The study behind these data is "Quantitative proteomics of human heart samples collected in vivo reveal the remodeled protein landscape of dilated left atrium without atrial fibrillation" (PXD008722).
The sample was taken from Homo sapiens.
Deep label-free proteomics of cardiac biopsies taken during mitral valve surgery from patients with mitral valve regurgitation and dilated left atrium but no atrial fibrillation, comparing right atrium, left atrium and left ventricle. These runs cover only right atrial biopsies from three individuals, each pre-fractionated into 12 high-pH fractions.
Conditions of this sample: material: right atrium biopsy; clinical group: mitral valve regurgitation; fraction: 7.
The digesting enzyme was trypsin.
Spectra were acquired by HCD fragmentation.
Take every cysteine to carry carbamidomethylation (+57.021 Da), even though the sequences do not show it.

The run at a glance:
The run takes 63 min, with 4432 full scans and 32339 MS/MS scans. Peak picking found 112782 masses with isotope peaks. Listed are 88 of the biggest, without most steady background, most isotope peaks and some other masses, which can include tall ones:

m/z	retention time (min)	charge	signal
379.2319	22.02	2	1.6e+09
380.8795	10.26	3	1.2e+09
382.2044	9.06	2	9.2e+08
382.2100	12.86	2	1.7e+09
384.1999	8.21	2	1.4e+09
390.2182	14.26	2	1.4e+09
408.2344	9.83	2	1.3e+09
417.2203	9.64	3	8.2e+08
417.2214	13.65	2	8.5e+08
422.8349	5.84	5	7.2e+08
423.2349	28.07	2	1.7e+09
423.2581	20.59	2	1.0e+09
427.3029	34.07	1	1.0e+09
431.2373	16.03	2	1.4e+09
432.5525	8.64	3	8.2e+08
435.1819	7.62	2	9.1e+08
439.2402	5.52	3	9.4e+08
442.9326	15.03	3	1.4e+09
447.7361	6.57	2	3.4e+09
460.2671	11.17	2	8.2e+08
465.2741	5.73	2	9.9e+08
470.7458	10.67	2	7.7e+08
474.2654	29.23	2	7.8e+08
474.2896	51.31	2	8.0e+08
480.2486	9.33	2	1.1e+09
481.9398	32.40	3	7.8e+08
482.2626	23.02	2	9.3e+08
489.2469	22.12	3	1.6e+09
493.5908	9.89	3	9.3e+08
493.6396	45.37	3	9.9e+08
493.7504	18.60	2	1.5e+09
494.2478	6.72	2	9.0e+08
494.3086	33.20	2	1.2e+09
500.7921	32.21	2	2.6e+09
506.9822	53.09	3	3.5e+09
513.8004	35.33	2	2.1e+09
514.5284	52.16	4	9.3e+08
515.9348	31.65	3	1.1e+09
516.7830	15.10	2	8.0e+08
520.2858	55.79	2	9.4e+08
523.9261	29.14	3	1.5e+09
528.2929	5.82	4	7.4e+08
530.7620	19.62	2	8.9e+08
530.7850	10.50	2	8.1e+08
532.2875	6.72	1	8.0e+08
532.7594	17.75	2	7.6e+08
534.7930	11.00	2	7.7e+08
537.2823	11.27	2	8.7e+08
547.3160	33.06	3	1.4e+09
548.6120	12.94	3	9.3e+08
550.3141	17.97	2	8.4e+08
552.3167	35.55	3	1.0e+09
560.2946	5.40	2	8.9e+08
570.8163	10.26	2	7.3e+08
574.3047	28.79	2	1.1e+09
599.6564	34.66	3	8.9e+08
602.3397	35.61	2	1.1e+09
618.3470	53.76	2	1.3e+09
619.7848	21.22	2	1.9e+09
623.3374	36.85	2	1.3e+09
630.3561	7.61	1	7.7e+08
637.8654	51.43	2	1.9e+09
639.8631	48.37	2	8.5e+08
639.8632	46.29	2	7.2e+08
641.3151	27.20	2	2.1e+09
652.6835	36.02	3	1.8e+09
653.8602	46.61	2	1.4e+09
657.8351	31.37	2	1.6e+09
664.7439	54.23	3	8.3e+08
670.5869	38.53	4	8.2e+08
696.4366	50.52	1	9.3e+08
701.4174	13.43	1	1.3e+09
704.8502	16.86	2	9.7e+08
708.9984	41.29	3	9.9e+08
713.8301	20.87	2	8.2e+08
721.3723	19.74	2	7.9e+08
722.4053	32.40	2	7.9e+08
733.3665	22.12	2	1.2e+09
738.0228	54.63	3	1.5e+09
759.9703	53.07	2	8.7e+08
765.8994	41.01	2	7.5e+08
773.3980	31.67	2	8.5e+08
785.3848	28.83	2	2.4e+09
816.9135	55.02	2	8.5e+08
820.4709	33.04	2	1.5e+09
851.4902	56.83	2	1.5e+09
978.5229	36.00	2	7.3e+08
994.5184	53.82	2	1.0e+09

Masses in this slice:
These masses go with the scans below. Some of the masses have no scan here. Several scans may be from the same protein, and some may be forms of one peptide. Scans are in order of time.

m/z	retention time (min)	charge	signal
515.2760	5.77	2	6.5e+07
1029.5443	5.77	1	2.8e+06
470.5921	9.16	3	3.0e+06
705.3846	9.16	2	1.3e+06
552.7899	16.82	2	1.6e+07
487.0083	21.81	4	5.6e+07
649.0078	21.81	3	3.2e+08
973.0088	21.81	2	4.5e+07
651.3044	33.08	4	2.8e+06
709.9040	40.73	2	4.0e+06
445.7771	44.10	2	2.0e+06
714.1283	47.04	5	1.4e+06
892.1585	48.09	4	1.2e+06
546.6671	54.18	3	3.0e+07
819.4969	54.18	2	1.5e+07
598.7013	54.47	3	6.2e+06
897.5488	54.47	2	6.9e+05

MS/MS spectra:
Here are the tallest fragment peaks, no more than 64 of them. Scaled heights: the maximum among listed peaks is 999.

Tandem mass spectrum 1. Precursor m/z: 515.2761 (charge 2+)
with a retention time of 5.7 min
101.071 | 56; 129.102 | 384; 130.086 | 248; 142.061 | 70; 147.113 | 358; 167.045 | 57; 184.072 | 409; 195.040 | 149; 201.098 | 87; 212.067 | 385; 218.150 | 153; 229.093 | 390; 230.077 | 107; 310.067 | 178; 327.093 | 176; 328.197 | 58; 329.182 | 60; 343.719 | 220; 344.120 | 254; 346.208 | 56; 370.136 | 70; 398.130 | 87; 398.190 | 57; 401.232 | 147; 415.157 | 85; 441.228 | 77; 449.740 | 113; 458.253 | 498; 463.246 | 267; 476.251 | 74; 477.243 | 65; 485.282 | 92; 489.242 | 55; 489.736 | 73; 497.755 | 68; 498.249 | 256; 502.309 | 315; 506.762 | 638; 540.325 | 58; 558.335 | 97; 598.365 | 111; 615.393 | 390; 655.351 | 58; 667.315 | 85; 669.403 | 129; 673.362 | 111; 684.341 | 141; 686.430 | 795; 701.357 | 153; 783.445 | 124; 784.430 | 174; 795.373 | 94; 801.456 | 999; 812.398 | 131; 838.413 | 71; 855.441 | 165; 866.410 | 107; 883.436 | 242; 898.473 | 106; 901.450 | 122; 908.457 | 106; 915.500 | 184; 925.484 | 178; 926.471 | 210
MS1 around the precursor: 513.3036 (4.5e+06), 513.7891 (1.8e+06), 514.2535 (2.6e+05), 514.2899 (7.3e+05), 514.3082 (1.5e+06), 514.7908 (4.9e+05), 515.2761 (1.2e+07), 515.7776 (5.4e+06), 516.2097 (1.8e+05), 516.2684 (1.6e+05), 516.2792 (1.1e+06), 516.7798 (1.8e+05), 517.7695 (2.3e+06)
Peptide matches: {"NNDALRQAK": "firm, 99%"}
Fragment ions:
y7 801.46
y6 686.43
precursor-NH3²⁺ 506.76
y8²⁺ 458.25
b2 229.09
y5 615.39
b2-NH3 212.07
y1-H2O 129.10
y1 147.11
y4 502.31
b3 344.12
y1-NH3 130.09
b8 883.44
y6²⁺ 343.72
y8 915.50
b3-NH3 327.09
y7-NH3 784.43
a8 855.44
y2 218.15
y7²⁺ 401.23
b6 684.34
b7 812.40
y6-NH3 669.40
y7-H2O 783.45
y8-NH3²⁺ 449.74
y5-NH3 598.37
int ND 230.08
b8-NH3 866.41
y8-NH3 898.47
b7-NH3 795.37
y4-NH3 485.28
a2 201.10
b4-NH3 398.13
b4 415.16
b6-NH3 667.32
y3-NH3 329.18
y3-H2O 328.20
b7-NH3²⁺ 398.19
immonium Q 101.07
y3 346.21

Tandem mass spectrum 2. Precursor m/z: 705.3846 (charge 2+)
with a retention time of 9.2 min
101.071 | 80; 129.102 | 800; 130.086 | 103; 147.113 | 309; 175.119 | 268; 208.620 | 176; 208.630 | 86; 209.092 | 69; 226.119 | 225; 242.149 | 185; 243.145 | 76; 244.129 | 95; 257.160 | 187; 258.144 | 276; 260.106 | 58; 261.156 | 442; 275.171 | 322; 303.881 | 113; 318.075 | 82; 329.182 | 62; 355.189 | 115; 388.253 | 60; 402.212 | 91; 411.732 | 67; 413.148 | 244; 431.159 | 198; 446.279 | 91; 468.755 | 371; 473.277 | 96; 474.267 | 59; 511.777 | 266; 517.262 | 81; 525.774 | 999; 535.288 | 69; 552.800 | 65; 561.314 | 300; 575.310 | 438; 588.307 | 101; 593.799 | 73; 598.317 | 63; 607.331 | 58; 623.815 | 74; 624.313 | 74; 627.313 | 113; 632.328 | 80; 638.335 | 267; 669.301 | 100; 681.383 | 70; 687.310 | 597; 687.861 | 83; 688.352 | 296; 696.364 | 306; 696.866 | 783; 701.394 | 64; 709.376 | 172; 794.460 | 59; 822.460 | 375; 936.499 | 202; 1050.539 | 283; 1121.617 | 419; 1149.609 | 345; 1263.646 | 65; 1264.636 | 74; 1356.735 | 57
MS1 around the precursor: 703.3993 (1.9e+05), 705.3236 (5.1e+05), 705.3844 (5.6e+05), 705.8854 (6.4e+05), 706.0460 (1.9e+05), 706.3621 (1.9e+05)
Peptide matches: {"GSTRVHALNNVNK": "firm, 99%"}
Fragment ions:
b10²⁺ 525.77
y1-H2O 129.10
precursor-NH3²⁺ 696.87
y2 261.16
b11²⁺ 575.31
a11 1121.62
b8 822.46
b9²⁺ 468.76
b11 1149.61
y1 147.11
b10 1050.54
b6 638.34
b9 936.50
b7 709.38
b7²⁺ 355.19
y1-NH3 130.09
y5 588.31
y2-NH3 244.13
b4 402.21
b10-NH3²⁺ 517.26
b12²⁺ 632.33
y2-H2O 243.15
b12-NH3²⁺ isotope 624.31
b12-NH3²⁺ 623.82
a7 681.38
b8²⁺ 411.73
b12 1263.65
y6 701.39
y4 474.27
a8 794.46

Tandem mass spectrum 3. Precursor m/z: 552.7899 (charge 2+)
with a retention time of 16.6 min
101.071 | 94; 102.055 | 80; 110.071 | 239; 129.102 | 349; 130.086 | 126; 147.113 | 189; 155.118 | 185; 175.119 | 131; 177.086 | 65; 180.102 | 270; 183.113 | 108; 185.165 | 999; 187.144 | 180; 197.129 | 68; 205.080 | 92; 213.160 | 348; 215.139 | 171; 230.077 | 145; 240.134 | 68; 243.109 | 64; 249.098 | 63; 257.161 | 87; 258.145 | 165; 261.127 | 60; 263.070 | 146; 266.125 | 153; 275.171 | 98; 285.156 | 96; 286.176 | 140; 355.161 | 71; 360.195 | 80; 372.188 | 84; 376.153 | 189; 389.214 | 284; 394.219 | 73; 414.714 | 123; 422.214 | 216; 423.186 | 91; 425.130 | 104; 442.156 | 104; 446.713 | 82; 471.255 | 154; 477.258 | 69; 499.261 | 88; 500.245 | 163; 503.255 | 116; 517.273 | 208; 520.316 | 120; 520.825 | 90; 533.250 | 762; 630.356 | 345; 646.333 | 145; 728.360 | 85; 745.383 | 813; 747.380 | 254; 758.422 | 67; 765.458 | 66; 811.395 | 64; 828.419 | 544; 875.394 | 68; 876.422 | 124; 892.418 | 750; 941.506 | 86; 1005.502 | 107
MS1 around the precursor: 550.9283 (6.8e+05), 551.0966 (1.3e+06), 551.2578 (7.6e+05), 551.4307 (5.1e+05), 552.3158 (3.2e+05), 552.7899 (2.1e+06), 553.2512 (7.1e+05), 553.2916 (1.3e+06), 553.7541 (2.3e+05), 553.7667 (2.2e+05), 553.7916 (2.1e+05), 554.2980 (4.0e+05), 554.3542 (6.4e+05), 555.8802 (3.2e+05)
Peptide matches: {"VLM(ox)DLQNQK": "firm, 99%"}
Fragment ions:
a2 185.17
y6 745.38
y7 892.42
y7-CH4SO 828.42
y1-H2O 129.10
b2 213.16
y5 630.36
y3 389.21
y4 517.27
int LM(ox)D 376.15
y1 147.11
y2-NH3 258.15
y4-NH3 500.25
y8-CH4SO²⁺ 471.26
int M(ox)D 263.07
y1-NH3 130.09
y7-CH4SO²⁺ 414.71
y8²⁺ 503.26
y8 1005.50
y2 275.17
immonium Q 101.07
y4-H2O 499.26
y2-H2O 257.16
y8-CH4SO 941.51
y6-NH3 728.36
y3-NH3 372.19
y7²⁺ 446.71
b3 360.20
y7-NH3 875.39
int QN 243.11
int LM(ox) 261.13
Apparently also in the isolation window: DNETIPCTR, charge 2, m/z 553.25; its peaks: y1 175.12, b2 230.08, y4 533.25, y5 646.33, y6 747.38, y7 876.42

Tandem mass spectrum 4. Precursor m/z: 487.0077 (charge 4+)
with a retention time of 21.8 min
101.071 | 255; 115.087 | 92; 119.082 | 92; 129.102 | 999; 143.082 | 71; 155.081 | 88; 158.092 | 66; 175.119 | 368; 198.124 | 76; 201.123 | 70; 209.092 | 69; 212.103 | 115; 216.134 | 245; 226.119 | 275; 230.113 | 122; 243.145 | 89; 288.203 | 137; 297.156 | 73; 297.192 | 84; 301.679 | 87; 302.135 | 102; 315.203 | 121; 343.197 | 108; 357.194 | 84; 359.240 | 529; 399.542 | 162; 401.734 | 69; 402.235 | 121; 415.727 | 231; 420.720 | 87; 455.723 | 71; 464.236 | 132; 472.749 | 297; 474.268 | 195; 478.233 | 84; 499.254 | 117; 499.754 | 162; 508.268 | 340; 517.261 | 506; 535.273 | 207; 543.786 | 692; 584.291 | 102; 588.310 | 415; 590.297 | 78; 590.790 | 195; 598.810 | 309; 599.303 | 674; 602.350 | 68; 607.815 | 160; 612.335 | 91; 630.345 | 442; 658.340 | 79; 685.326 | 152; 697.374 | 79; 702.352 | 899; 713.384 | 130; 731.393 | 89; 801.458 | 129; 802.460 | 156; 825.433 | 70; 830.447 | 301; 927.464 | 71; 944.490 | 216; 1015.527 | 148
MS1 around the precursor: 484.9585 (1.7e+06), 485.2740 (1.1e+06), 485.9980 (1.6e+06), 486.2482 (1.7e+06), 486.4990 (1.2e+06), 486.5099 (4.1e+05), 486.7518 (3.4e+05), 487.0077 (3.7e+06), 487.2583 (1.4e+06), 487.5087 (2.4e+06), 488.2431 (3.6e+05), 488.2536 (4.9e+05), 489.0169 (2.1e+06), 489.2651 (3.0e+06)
Peptide matches: {"SKVSDLTQAANKNNDALR": "firm, 98%"}
Fragment ions:
y6 702.35
y10²⁺ 543.79
y11-NH3²⁺ 599.30
y3 359.24
b5 517.26
b6 630.35
y5 588.31
y1 175.12
y9²⁺ 508.27
y11-H2O²⁺ 598.81
y7 830.45
y8²⁺ 472.75
immonium Q 101.07
b2 216.13
y7²⁺ 415.73
y8 944.49
y10-NH3²⁺ 535.27
y4 474.27
y9-NH3²⁺ 499.75
y11²⁺ 607.82
y6-NH3 685.33
y9 1015.53
y2 288.20
y8-NH3²⁺ 464.24
b7-H2O 713.38
int TQ 230.11
b3 315.20
b4 402.24
b5-H2O 499.25
int TQ-H2O 212.10
int LTQ 343.20
int VSD 302.14
int AA-CO 115.09
b6-H2O 612.34
int NK 243.15
b7 731.39
b7-H2O²⁺ 357.19
b3-H2O 297.19
y12²⁺ 658.34
b2-H2O 198.12
int AA 143.08
y8-NH3 927.46
a6 602.35
y1-NH3 158.09

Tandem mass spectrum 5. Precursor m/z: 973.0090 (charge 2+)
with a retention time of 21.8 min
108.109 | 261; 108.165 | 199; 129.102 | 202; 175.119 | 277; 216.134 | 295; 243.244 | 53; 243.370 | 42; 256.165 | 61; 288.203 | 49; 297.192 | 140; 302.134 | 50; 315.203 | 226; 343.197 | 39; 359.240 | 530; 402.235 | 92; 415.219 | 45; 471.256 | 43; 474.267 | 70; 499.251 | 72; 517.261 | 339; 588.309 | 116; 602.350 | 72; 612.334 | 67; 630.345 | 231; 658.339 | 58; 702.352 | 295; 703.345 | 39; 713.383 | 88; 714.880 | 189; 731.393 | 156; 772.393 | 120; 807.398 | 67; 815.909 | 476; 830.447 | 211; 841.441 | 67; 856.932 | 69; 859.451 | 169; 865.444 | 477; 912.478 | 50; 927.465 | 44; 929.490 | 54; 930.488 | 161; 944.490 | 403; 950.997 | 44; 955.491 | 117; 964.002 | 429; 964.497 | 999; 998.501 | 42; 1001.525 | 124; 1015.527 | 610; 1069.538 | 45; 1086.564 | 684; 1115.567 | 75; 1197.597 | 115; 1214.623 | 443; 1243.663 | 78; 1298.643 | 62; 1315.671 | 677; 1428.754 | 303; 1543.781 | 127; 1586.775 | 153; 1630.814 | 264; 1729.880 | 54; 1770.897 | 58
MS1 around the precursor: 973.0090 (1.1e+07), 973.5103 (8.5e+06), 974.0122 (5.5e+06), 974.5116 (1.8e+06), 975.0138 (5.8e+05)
The same neutral mass as scan 4, in a different charge state and at about the same time. The peaks in common include that scan's y3, y4, y5, y6, y7, y8, y9 and y12²⁺.
Peptide matches: {"SKVSDLTQAANKNNDALR": "firm, 99%"}
Fragment ions:
precursor-NH3²⁺ 964.50
y10 1086.56
y12 1315.67
y9 1015.53
y3 359.24
y16²⁺ 865.44
y15²⁺ 815.91
y11 1214.62
precursor-H2O²⁺ 964.00
y8 944.49
b5 517.26
y13 1428.75
y6 702.35
b2 216.13
y1 175.12
y15 1630.81
b6 630.35
b3 315.20
y7 830.45
y13²⁺ 714.88
b8 859.45
b9 930.49
b7 731.39
b15 1586.78
b3-H2O 297.19
y14 1543.78
b10 1001.53
y14²⁺ 772.39
y5 588.31
y11-NH3 1197.60
b4 402.24
b7-H2O 713.38
b12 1243.66
b11 1115.57
b5-H2O 499.25
a6 602.35
y4 474.27
y16-NH3²⁺ 856.93
b8-H2O 841.44
b6-H2O 612.33
y15-NH3²⁺ 807.40
y12-NH3 1298.64
y12²⁺ 658.34
b17 1770.90
y17²⁺ 929.49
y16 1729.88
int VSD 302.13
b9-H2O 912.48
y2 288.20
y10-NH3 1069.54
int VSDL 415.22
y8-NH3 927.47
y9-NH3 998.50
int LTQ 343.20

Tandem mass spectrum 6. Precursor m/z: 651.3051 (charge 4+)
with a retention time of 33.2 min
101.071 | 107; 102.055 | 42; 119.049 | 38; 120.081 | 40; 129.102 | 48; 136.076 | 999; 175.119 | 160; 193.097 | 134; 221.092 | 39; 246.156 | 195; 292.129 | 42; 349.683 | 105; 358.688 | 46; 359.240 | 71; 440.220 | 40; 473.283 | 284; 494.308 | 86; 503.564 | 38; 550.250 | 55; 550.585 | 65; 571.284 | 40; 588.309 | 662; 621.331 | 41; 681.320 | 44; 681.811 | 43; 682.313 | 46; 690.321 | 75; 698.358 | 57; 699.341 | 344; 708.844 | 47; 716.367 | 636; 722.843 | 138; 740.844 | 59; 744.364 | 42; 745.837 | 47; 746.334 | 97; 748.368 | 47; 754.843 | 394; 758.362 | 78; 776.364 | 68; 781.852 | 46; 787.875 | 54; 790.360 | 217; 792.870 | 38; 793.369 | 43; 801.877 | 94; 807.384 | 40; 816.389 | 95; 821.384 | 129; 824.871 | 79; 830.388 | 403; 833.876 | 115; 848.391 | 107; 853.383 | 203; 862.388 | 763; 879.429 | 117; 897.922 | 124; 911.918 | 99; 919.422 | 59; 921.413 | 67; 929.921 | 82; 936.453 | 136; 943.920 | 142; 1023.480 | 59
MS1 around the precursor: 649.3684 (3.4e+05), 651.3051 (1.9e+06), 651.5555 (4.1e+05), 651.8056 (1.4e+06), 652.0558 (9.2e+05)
Peptide matches: {"QM(ox)RELEDRFASEASGYQDNIAR": "firm, 99%"}
Fragment ions:
immonium Y 136.08
b15²⁺ 862.39
y5 588.31
y6 716.37
b12²⁺ 754.84
y6-NH3 699.34
y4 473.28
b13²⁺ 790.36
b15-H2O²⁺ 853.38
y2 246.16
y1 175.12
b16²⁺ 943.92
y8 936.45
int GY-CO 193.10
y7 879.43
b14²⁺ 833.88
a1 101.07
y6-H2O²⁺ 349.68
b12-NH3²⁺ 746.33
b14-H2O²⁺ 824.87
b11²⁺ 690.32
y3 359.24
y20³⁺ 776.36
y9 1023.48
y8-NH3 919.42
y6-H2O 698.36
b12-H2O²⁺ 745.84
b13-NH3²⁺ 781.85
y13-H2O²⁺ 682.31
y6²⁺ 358.69
y18³⁺ 681.32
b11-NH3²⁺ 681.81
immonium E 102.06
int YQ 292.13
y7²⁺ 440.22
y5-NH3 571.28
immonium F 120.08
int GY 221.09
b12³⁺ 503.56

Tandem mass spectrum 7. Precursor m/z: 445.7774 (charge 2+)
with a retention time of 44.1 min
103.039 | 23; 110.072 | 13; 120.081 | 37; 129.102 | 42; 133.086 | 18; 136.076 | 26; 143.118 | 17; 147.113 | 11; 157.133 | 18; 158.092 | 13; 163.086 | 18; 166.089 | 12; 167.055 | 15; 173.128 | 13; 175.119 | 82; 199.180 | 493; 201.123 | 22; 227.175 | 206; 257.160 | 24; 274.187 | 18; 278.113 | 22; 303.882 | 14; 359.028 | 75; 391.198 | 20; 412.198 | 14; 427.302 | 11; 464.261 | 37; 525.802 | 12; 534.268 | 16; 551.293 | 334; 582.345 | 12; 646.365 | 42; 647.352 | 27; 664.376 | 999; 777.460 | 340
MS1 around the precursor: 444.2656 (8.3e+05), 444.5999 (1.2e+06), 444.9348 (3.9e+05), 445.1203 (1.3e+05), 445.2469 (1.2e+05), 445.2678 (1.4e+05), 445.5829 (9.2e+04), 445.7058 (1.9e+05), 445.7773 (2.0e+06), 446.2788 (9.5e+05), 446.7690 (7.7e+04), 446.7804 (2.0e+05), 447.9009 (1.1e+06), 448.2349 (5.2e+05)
Peptide matches: {"ILLSW(kyn)VR": "good, 90%"}
Fragment ions:
y5 664.38
a2 199.18
y6 777.46
y4 551.29
b2 227.18
y1 175.12
y5-H2O 646.37
y3 464.26
y5-NH3 647.35
y2-NH3 257.16
int SW(kyn) 278.11
int LS 201.12
int LSW(kyn) 391.20
y2 274.19
y4-NH3 534.27
y1-NH3 158.09
int LS-CO 173.13

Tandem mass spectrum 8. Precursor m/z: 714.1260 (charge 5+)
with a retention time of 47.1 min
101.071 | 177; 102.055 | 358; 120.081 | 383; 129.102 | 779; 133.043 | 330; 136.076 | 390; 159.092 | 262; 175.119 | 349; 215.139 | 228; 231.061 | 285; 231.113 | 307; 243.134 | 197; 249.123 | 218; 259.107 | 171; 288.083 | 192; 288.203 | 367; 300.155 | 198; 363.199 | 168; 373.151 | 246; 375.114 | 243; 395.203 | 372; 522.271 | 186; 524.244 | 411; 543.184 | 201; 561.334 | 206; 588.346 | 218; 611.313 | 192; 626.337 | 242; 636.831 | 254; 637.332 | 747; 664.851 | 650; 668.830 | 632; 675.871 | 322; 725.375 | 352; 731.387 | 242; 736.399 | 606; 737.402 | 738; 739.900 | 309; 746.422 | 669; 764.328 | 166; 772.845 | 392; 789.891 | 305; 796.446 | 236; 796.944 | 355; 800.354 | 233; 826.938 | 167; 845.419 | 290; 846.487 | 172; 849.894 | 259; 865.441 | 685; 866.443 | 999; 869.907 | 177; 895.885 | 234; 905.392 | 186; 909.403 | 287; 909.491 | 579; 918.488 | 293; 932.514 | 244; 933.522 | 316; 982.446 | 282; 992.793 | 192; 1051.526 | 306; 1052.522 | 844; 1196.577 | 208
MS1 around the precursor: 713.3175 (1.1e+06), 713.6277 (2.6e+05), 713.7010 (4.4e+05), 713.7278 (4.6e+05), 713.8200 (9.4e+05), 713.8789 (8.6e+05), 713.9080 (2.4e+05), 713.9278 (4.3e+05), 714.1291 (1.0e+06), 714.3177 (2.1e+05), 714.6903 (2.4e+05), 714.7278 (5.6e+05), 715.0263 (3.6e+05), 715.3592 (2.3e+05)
Peptide matches: {"Q(deam)EMMEYRHQIQSYTCEIDALKGTNDSLM(ox)R as its M+2 isotope": "speculative, 25%", "QEMMEYRHQIQ(deam)SYTCEIDALKGTNDSLM(ox)R as its M+2 isotope": "speculative, 25%", "QEMMEYRHQ(deam)IQSYTCEIDALKGTNDSLM(ox)R as its M+2 isotope": "speculative, 20%", "QEMMEYRHQIQSYTCEIDALKGTNDSLM(ox)R as its M+3 isotope": "speculative, 15%"}
The extra dalton could be deamidation or an isotope peak.
Fragment ions (top candidate):
y12-CH4SO²⁺ isotope 637.33
y12²⁺ 668.83
b12-H2O²⁺ 772.85
immonium Y 136.08
a1 102.06
y13²⁺ 725.38
y1 175.12
immonium C(cam) 133.04
y14²⁺ 789.89
y8 909.40
y12-CH4SO²⁺ 636.83
y11²⁺ 611.31
b14-NH3²⁺ 905.39
y4 522.27
immonium Q 101.07
y15²⁺ 869.91

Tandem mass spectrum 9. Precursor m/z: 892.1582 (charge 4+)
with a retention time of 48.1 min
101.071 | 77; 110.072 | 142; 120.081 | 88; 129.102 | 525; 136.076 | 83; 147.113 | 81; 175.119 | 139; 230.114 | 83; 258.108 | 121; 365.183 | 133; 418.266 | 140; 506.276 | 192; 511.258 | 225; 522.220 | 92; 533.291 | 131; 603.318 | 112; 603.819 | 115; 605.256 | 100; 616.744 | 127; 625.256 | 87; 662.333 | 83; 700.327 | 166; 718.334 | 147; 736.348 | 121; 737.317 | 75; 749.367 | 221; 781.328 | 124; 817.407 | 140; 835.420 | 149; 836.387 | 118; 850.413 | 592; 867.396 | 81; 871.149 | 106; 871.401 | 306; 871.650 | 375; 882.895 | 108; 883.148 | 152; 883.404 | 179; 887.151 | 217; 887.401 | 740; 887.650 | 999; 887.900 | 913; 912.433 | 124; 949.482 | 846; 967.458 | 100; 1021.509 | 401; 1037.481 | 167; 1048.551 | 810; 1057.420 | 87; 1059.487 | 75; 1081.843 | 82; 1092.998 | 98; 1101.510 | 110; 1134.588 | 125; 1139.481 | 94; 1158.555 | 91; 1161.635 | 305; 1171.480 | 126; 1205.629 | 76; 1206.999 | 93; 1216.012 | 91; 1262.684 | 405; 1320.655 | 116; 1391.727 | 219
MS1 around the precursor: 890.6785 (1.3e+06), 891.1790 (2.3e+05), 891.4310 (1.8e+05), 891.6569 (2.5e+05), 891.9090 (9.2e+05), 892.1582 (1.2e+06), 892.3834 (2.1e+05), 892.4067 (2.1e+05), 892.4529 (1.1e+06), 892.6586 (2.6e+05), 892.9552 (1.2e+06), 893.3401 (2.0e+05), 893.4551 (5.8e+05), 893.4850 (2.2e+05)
Peptide matches: {"QEMM(ox)EYRHQIQSYTCEIDALKGTNDSLMR as its M+2 isotope": "tentative, 45%", "QEM(ox)MEYRHQIQSYTCEIDALKGTNDSLMR as its M+2 isotope": "tentative, 40%"}
These differ only in where the modification sits.
Fragment ions (top candidate):
precursor-NH3⁴⁺ isotope 887.65
precursor-NH3⁴⁺ 2nd isotope 887.90
precursor-NH3⁴⁺ 887.40
y9 1021.51
y9²⁺ 511.26
precursor-H2O⁴⁺ 887.15
y4 506.28
y18²⁺ 1037.48
immonium H 110.07
y1 175.12
b9-NH3²⁺ 616.74
b18-NH3²⁺ 1171.48
y10 1134.59
y16²⁺ 912.43
b2 258.11
y7 836.39
y12 1320.66
y11²⁺ isotope 603.82
y11²⁺ 603.32
y19²⁺ 1101.51
y19-NH3²⁺ 1093.00
b19-NH3²⁺ 1207.00
b16-NH3²⁺ 1057.42
b9²⁺ 625.26
immonium Y 136.08
a2 230.11
a1 101.07
y11 1205.63
b11-NH3²⁺ 737.32

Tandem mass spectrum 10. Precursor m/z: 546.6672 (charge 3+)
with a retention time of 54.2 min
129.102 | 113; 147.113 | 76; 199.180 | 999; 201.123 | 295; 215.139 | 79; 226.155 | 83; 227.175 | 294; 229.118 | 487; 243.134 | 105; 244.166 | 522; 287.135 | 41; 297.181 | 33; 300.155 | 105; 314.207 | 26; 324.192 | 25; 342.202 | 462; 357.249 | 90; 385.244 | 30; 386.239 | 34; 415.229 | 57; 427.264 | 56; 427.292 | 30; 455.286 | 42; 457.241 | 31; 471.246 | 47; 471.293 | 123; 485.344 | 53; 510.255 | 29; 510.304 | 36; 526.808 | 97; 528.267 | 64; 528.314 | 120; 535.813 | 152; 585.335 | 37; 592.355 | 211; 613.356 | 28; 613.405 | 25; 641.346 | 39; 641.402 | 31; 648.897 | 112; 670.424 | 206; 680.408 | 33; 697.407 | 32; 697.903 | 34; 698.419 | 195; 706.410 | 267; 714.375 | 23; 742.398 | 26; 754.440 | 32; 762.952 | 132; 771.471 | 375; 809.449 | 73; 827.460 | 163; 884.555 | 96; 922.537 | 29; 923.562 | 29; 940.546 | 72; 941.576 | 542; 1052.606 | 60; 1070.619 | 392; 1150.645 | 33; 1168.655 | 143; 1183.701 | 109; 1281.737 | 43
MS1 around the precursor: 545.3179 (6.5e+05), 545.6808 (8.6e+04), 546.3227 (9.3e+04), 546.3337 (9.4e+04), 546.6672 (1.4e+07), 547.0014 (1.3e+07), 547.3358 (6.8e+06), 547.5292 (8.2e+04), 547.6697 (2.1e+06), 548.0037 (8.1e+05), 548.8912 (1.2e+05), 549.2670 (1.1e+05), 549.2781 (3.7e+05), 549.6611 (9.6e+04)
Peptide matches: {"LLDLLEGLTGQKLPK": "firm, 99%"}
Fragment ions:
a2 199.18
y9 941.58
y2 244.17
int LD 229.12
b3 342.20
y10 1070.62
y7 771.47
int LD-CO 201.12
b2 227.18
y13²⁺ 706.41
y11²⁺ 592.36
y6 670.42
y10²⁺ 535.81
y14²⁺ 762.95
y9²⁺ 471.29
y1-H2O 129.10
y12²⁺ 648.90
y11 1183.70
int LE 243.13
int LEG 300.16
y10-H2O²⁺ 526.81
y8 884.56
y3 357.25
y2-H2O 226.16
int LT 215.14
y1 147.11
y10-H2O 1052.61
int TGQK 415.23
int GQKL 427.26
y4 485.34
int DLLE 471.25
b12 1281.74
b4 455.29
int TGQ 287.14
y7²⁺ 386.24
b7 754.44
b6 697.41
a4 427.29
y9-H2O 923.56
a3 314.21
b3-H2O 324.19
y5 613.41

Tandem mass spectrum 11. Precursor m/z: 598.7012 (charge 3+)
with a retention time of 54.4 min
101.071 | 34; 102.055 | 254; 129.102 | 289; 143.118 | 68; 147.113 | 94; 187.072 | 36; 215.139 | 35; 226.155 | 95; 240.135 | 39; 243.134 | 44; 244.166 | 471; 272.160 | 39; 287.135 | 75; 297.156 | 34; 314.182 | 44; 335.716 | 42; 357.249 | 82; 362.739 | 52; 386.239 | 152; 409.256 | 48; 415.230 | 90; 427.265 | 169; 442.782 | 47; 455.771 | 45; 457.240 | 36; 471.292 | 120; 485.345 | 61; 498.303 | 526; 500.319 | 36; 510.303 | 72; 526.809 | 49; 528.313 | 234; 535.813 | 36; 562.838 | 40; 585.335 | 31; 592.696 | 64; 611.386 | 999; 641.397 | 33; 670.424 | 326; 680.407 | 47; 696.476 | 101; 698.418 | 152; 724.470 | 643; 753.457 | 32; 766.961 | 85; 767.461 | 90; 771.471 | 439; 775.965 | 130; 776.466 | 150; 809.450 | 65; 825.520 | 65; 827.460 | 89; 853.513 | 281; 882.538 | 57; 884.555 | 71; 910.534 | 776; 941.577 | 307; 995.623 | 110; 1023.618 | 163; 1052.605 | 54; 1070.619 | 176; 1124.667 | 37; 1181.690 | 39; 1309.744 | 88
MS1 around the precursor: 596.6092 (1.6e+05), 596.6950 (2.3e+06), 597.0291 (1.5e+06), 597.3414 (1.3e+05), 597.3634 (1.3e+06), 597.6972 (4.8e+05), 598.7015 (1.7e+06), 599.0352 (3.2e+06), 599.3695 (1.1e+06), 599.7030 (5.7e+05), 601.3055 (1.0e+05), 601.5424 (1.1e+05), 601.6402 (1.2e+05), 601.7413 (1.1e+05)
Relative to scan 10, the neutral mass is about 156.10 Da heavier. Recurring here: that scan's y6, y7, y7²⁺, y8, y9, y9²⁺, y10 and y10²⁺. Moved by the same mass: scan 10's b3 to 498.30 (b4 here), b4 to 611.39 (b5 here), b6 to 853.51 (b7 here), b7 to 910.53 (b8 here).
Peptide matches: {"RLLDLLEGLTGQKLPK": "firm, 99%"}
Fragment ions:
b5 611.39
b8 910.53
b6 724.47
b4 498.30
y2 244.17
y7 771.47
y6 670.42
y9 941.58
y1-H2O 129.10
b7 853.51
immonium E 102.06
y10 1070.62
b7²⁺ 427.27
b9 1023.62
y7²⁺ 386.24
b14²⁺ isotope 776.47
b14²⁺ 775.97
y9²⁺ 471.29
a9 995.62
a6 696.48
y2-H2O 226.16
y1 147.11
int TGQK 415.23
b14-H2O²⁺ isotope 767.46
b12 1309.74
b14-H2O²⁺ 766.96
y3 357.25
int TGQ 287.14
y8 884.56
a7 825.52
precursor-H2O³⁺ 592.70
y4 485.35
a8 882.54
y10-H2O 1052.61
b6²⁺ 362.74
y10-H2O²⁺ 526.81
y8²⁺ 442.78
b8²⁺ 455.77
int LE 243.13
int GQK 314.18
y6²⁺ 335.72
b10²⁺ 562.84
b11 1181.69
int GLT 272.16
b10 1124.67
y10²⁺ 535.81
int EG 187.07
int LT 215.14
immonium Q 101.07
y7-H2O 753.46

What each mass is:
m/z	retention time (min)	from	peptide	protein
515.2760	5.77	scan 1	NNDALRQAK	DES (or a close relative)
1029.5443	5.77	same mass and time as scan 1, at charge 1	NNDALRQAK	DES (or a close relative)
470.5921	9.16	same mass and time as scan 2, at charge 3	GSTRVHALNNVNK	DMD
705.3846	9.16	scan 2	GSTRVHALNNVNK	DMD
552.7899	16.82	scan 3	VLM(ox)DLQNQK	DMD
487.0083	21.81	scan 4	SKVSDLTQAANKNNDALR	DES
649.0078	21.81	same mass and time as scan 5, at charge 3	SKVSDLTQAANKNNDALR	DES
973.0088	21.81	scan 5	SKVSDLTQAANKNNDALR	DES
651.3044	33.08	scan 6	QM(ox)RELEDRFASEASGYQDNIAR	DES
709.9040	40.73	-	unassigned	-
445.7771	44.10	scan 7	ILLSW(kyn)VR	DMD (or a close relative)
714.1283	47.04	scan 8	Q(deam)EMMEYRHQIQSYTCEIDALKGTNDSLM(ox)R as its M+2 isotope (uncertain)	DES
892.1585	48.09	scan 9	QEMM(ox)EYRHQIQSYTCEIDALKGTNDSLMR as its M+2 isotope (site uncertain)	DES
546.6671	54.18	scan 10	LLDLLEGLTGQKLPK	DMD
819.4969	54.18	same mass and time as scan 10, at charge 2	LLDLLEGLTGQKLPK	DMD
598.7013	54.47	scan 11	RLLDLLEGLTGQKLPK	DMD
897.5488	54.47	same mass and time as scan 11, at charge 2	RLLDLLEGLTGQKLPK	DMD

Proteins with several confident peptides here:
- Scans 1, 4, 5, 6, 8 and 9: 4 peptides of Desmin (DES, P17661). These scans cover residues 298-369 of its 470 residues. 1 of the peptides could also come from a close relative.
- Scans 2, 3, 7, 10 and 11: 5 peptides of Dystrophin (DMD, P11532). These scans cover residues 49-64, 67-79, 139-145 and 448-456 of its 3685 residues. 1 of the peptides could also come from a close relative.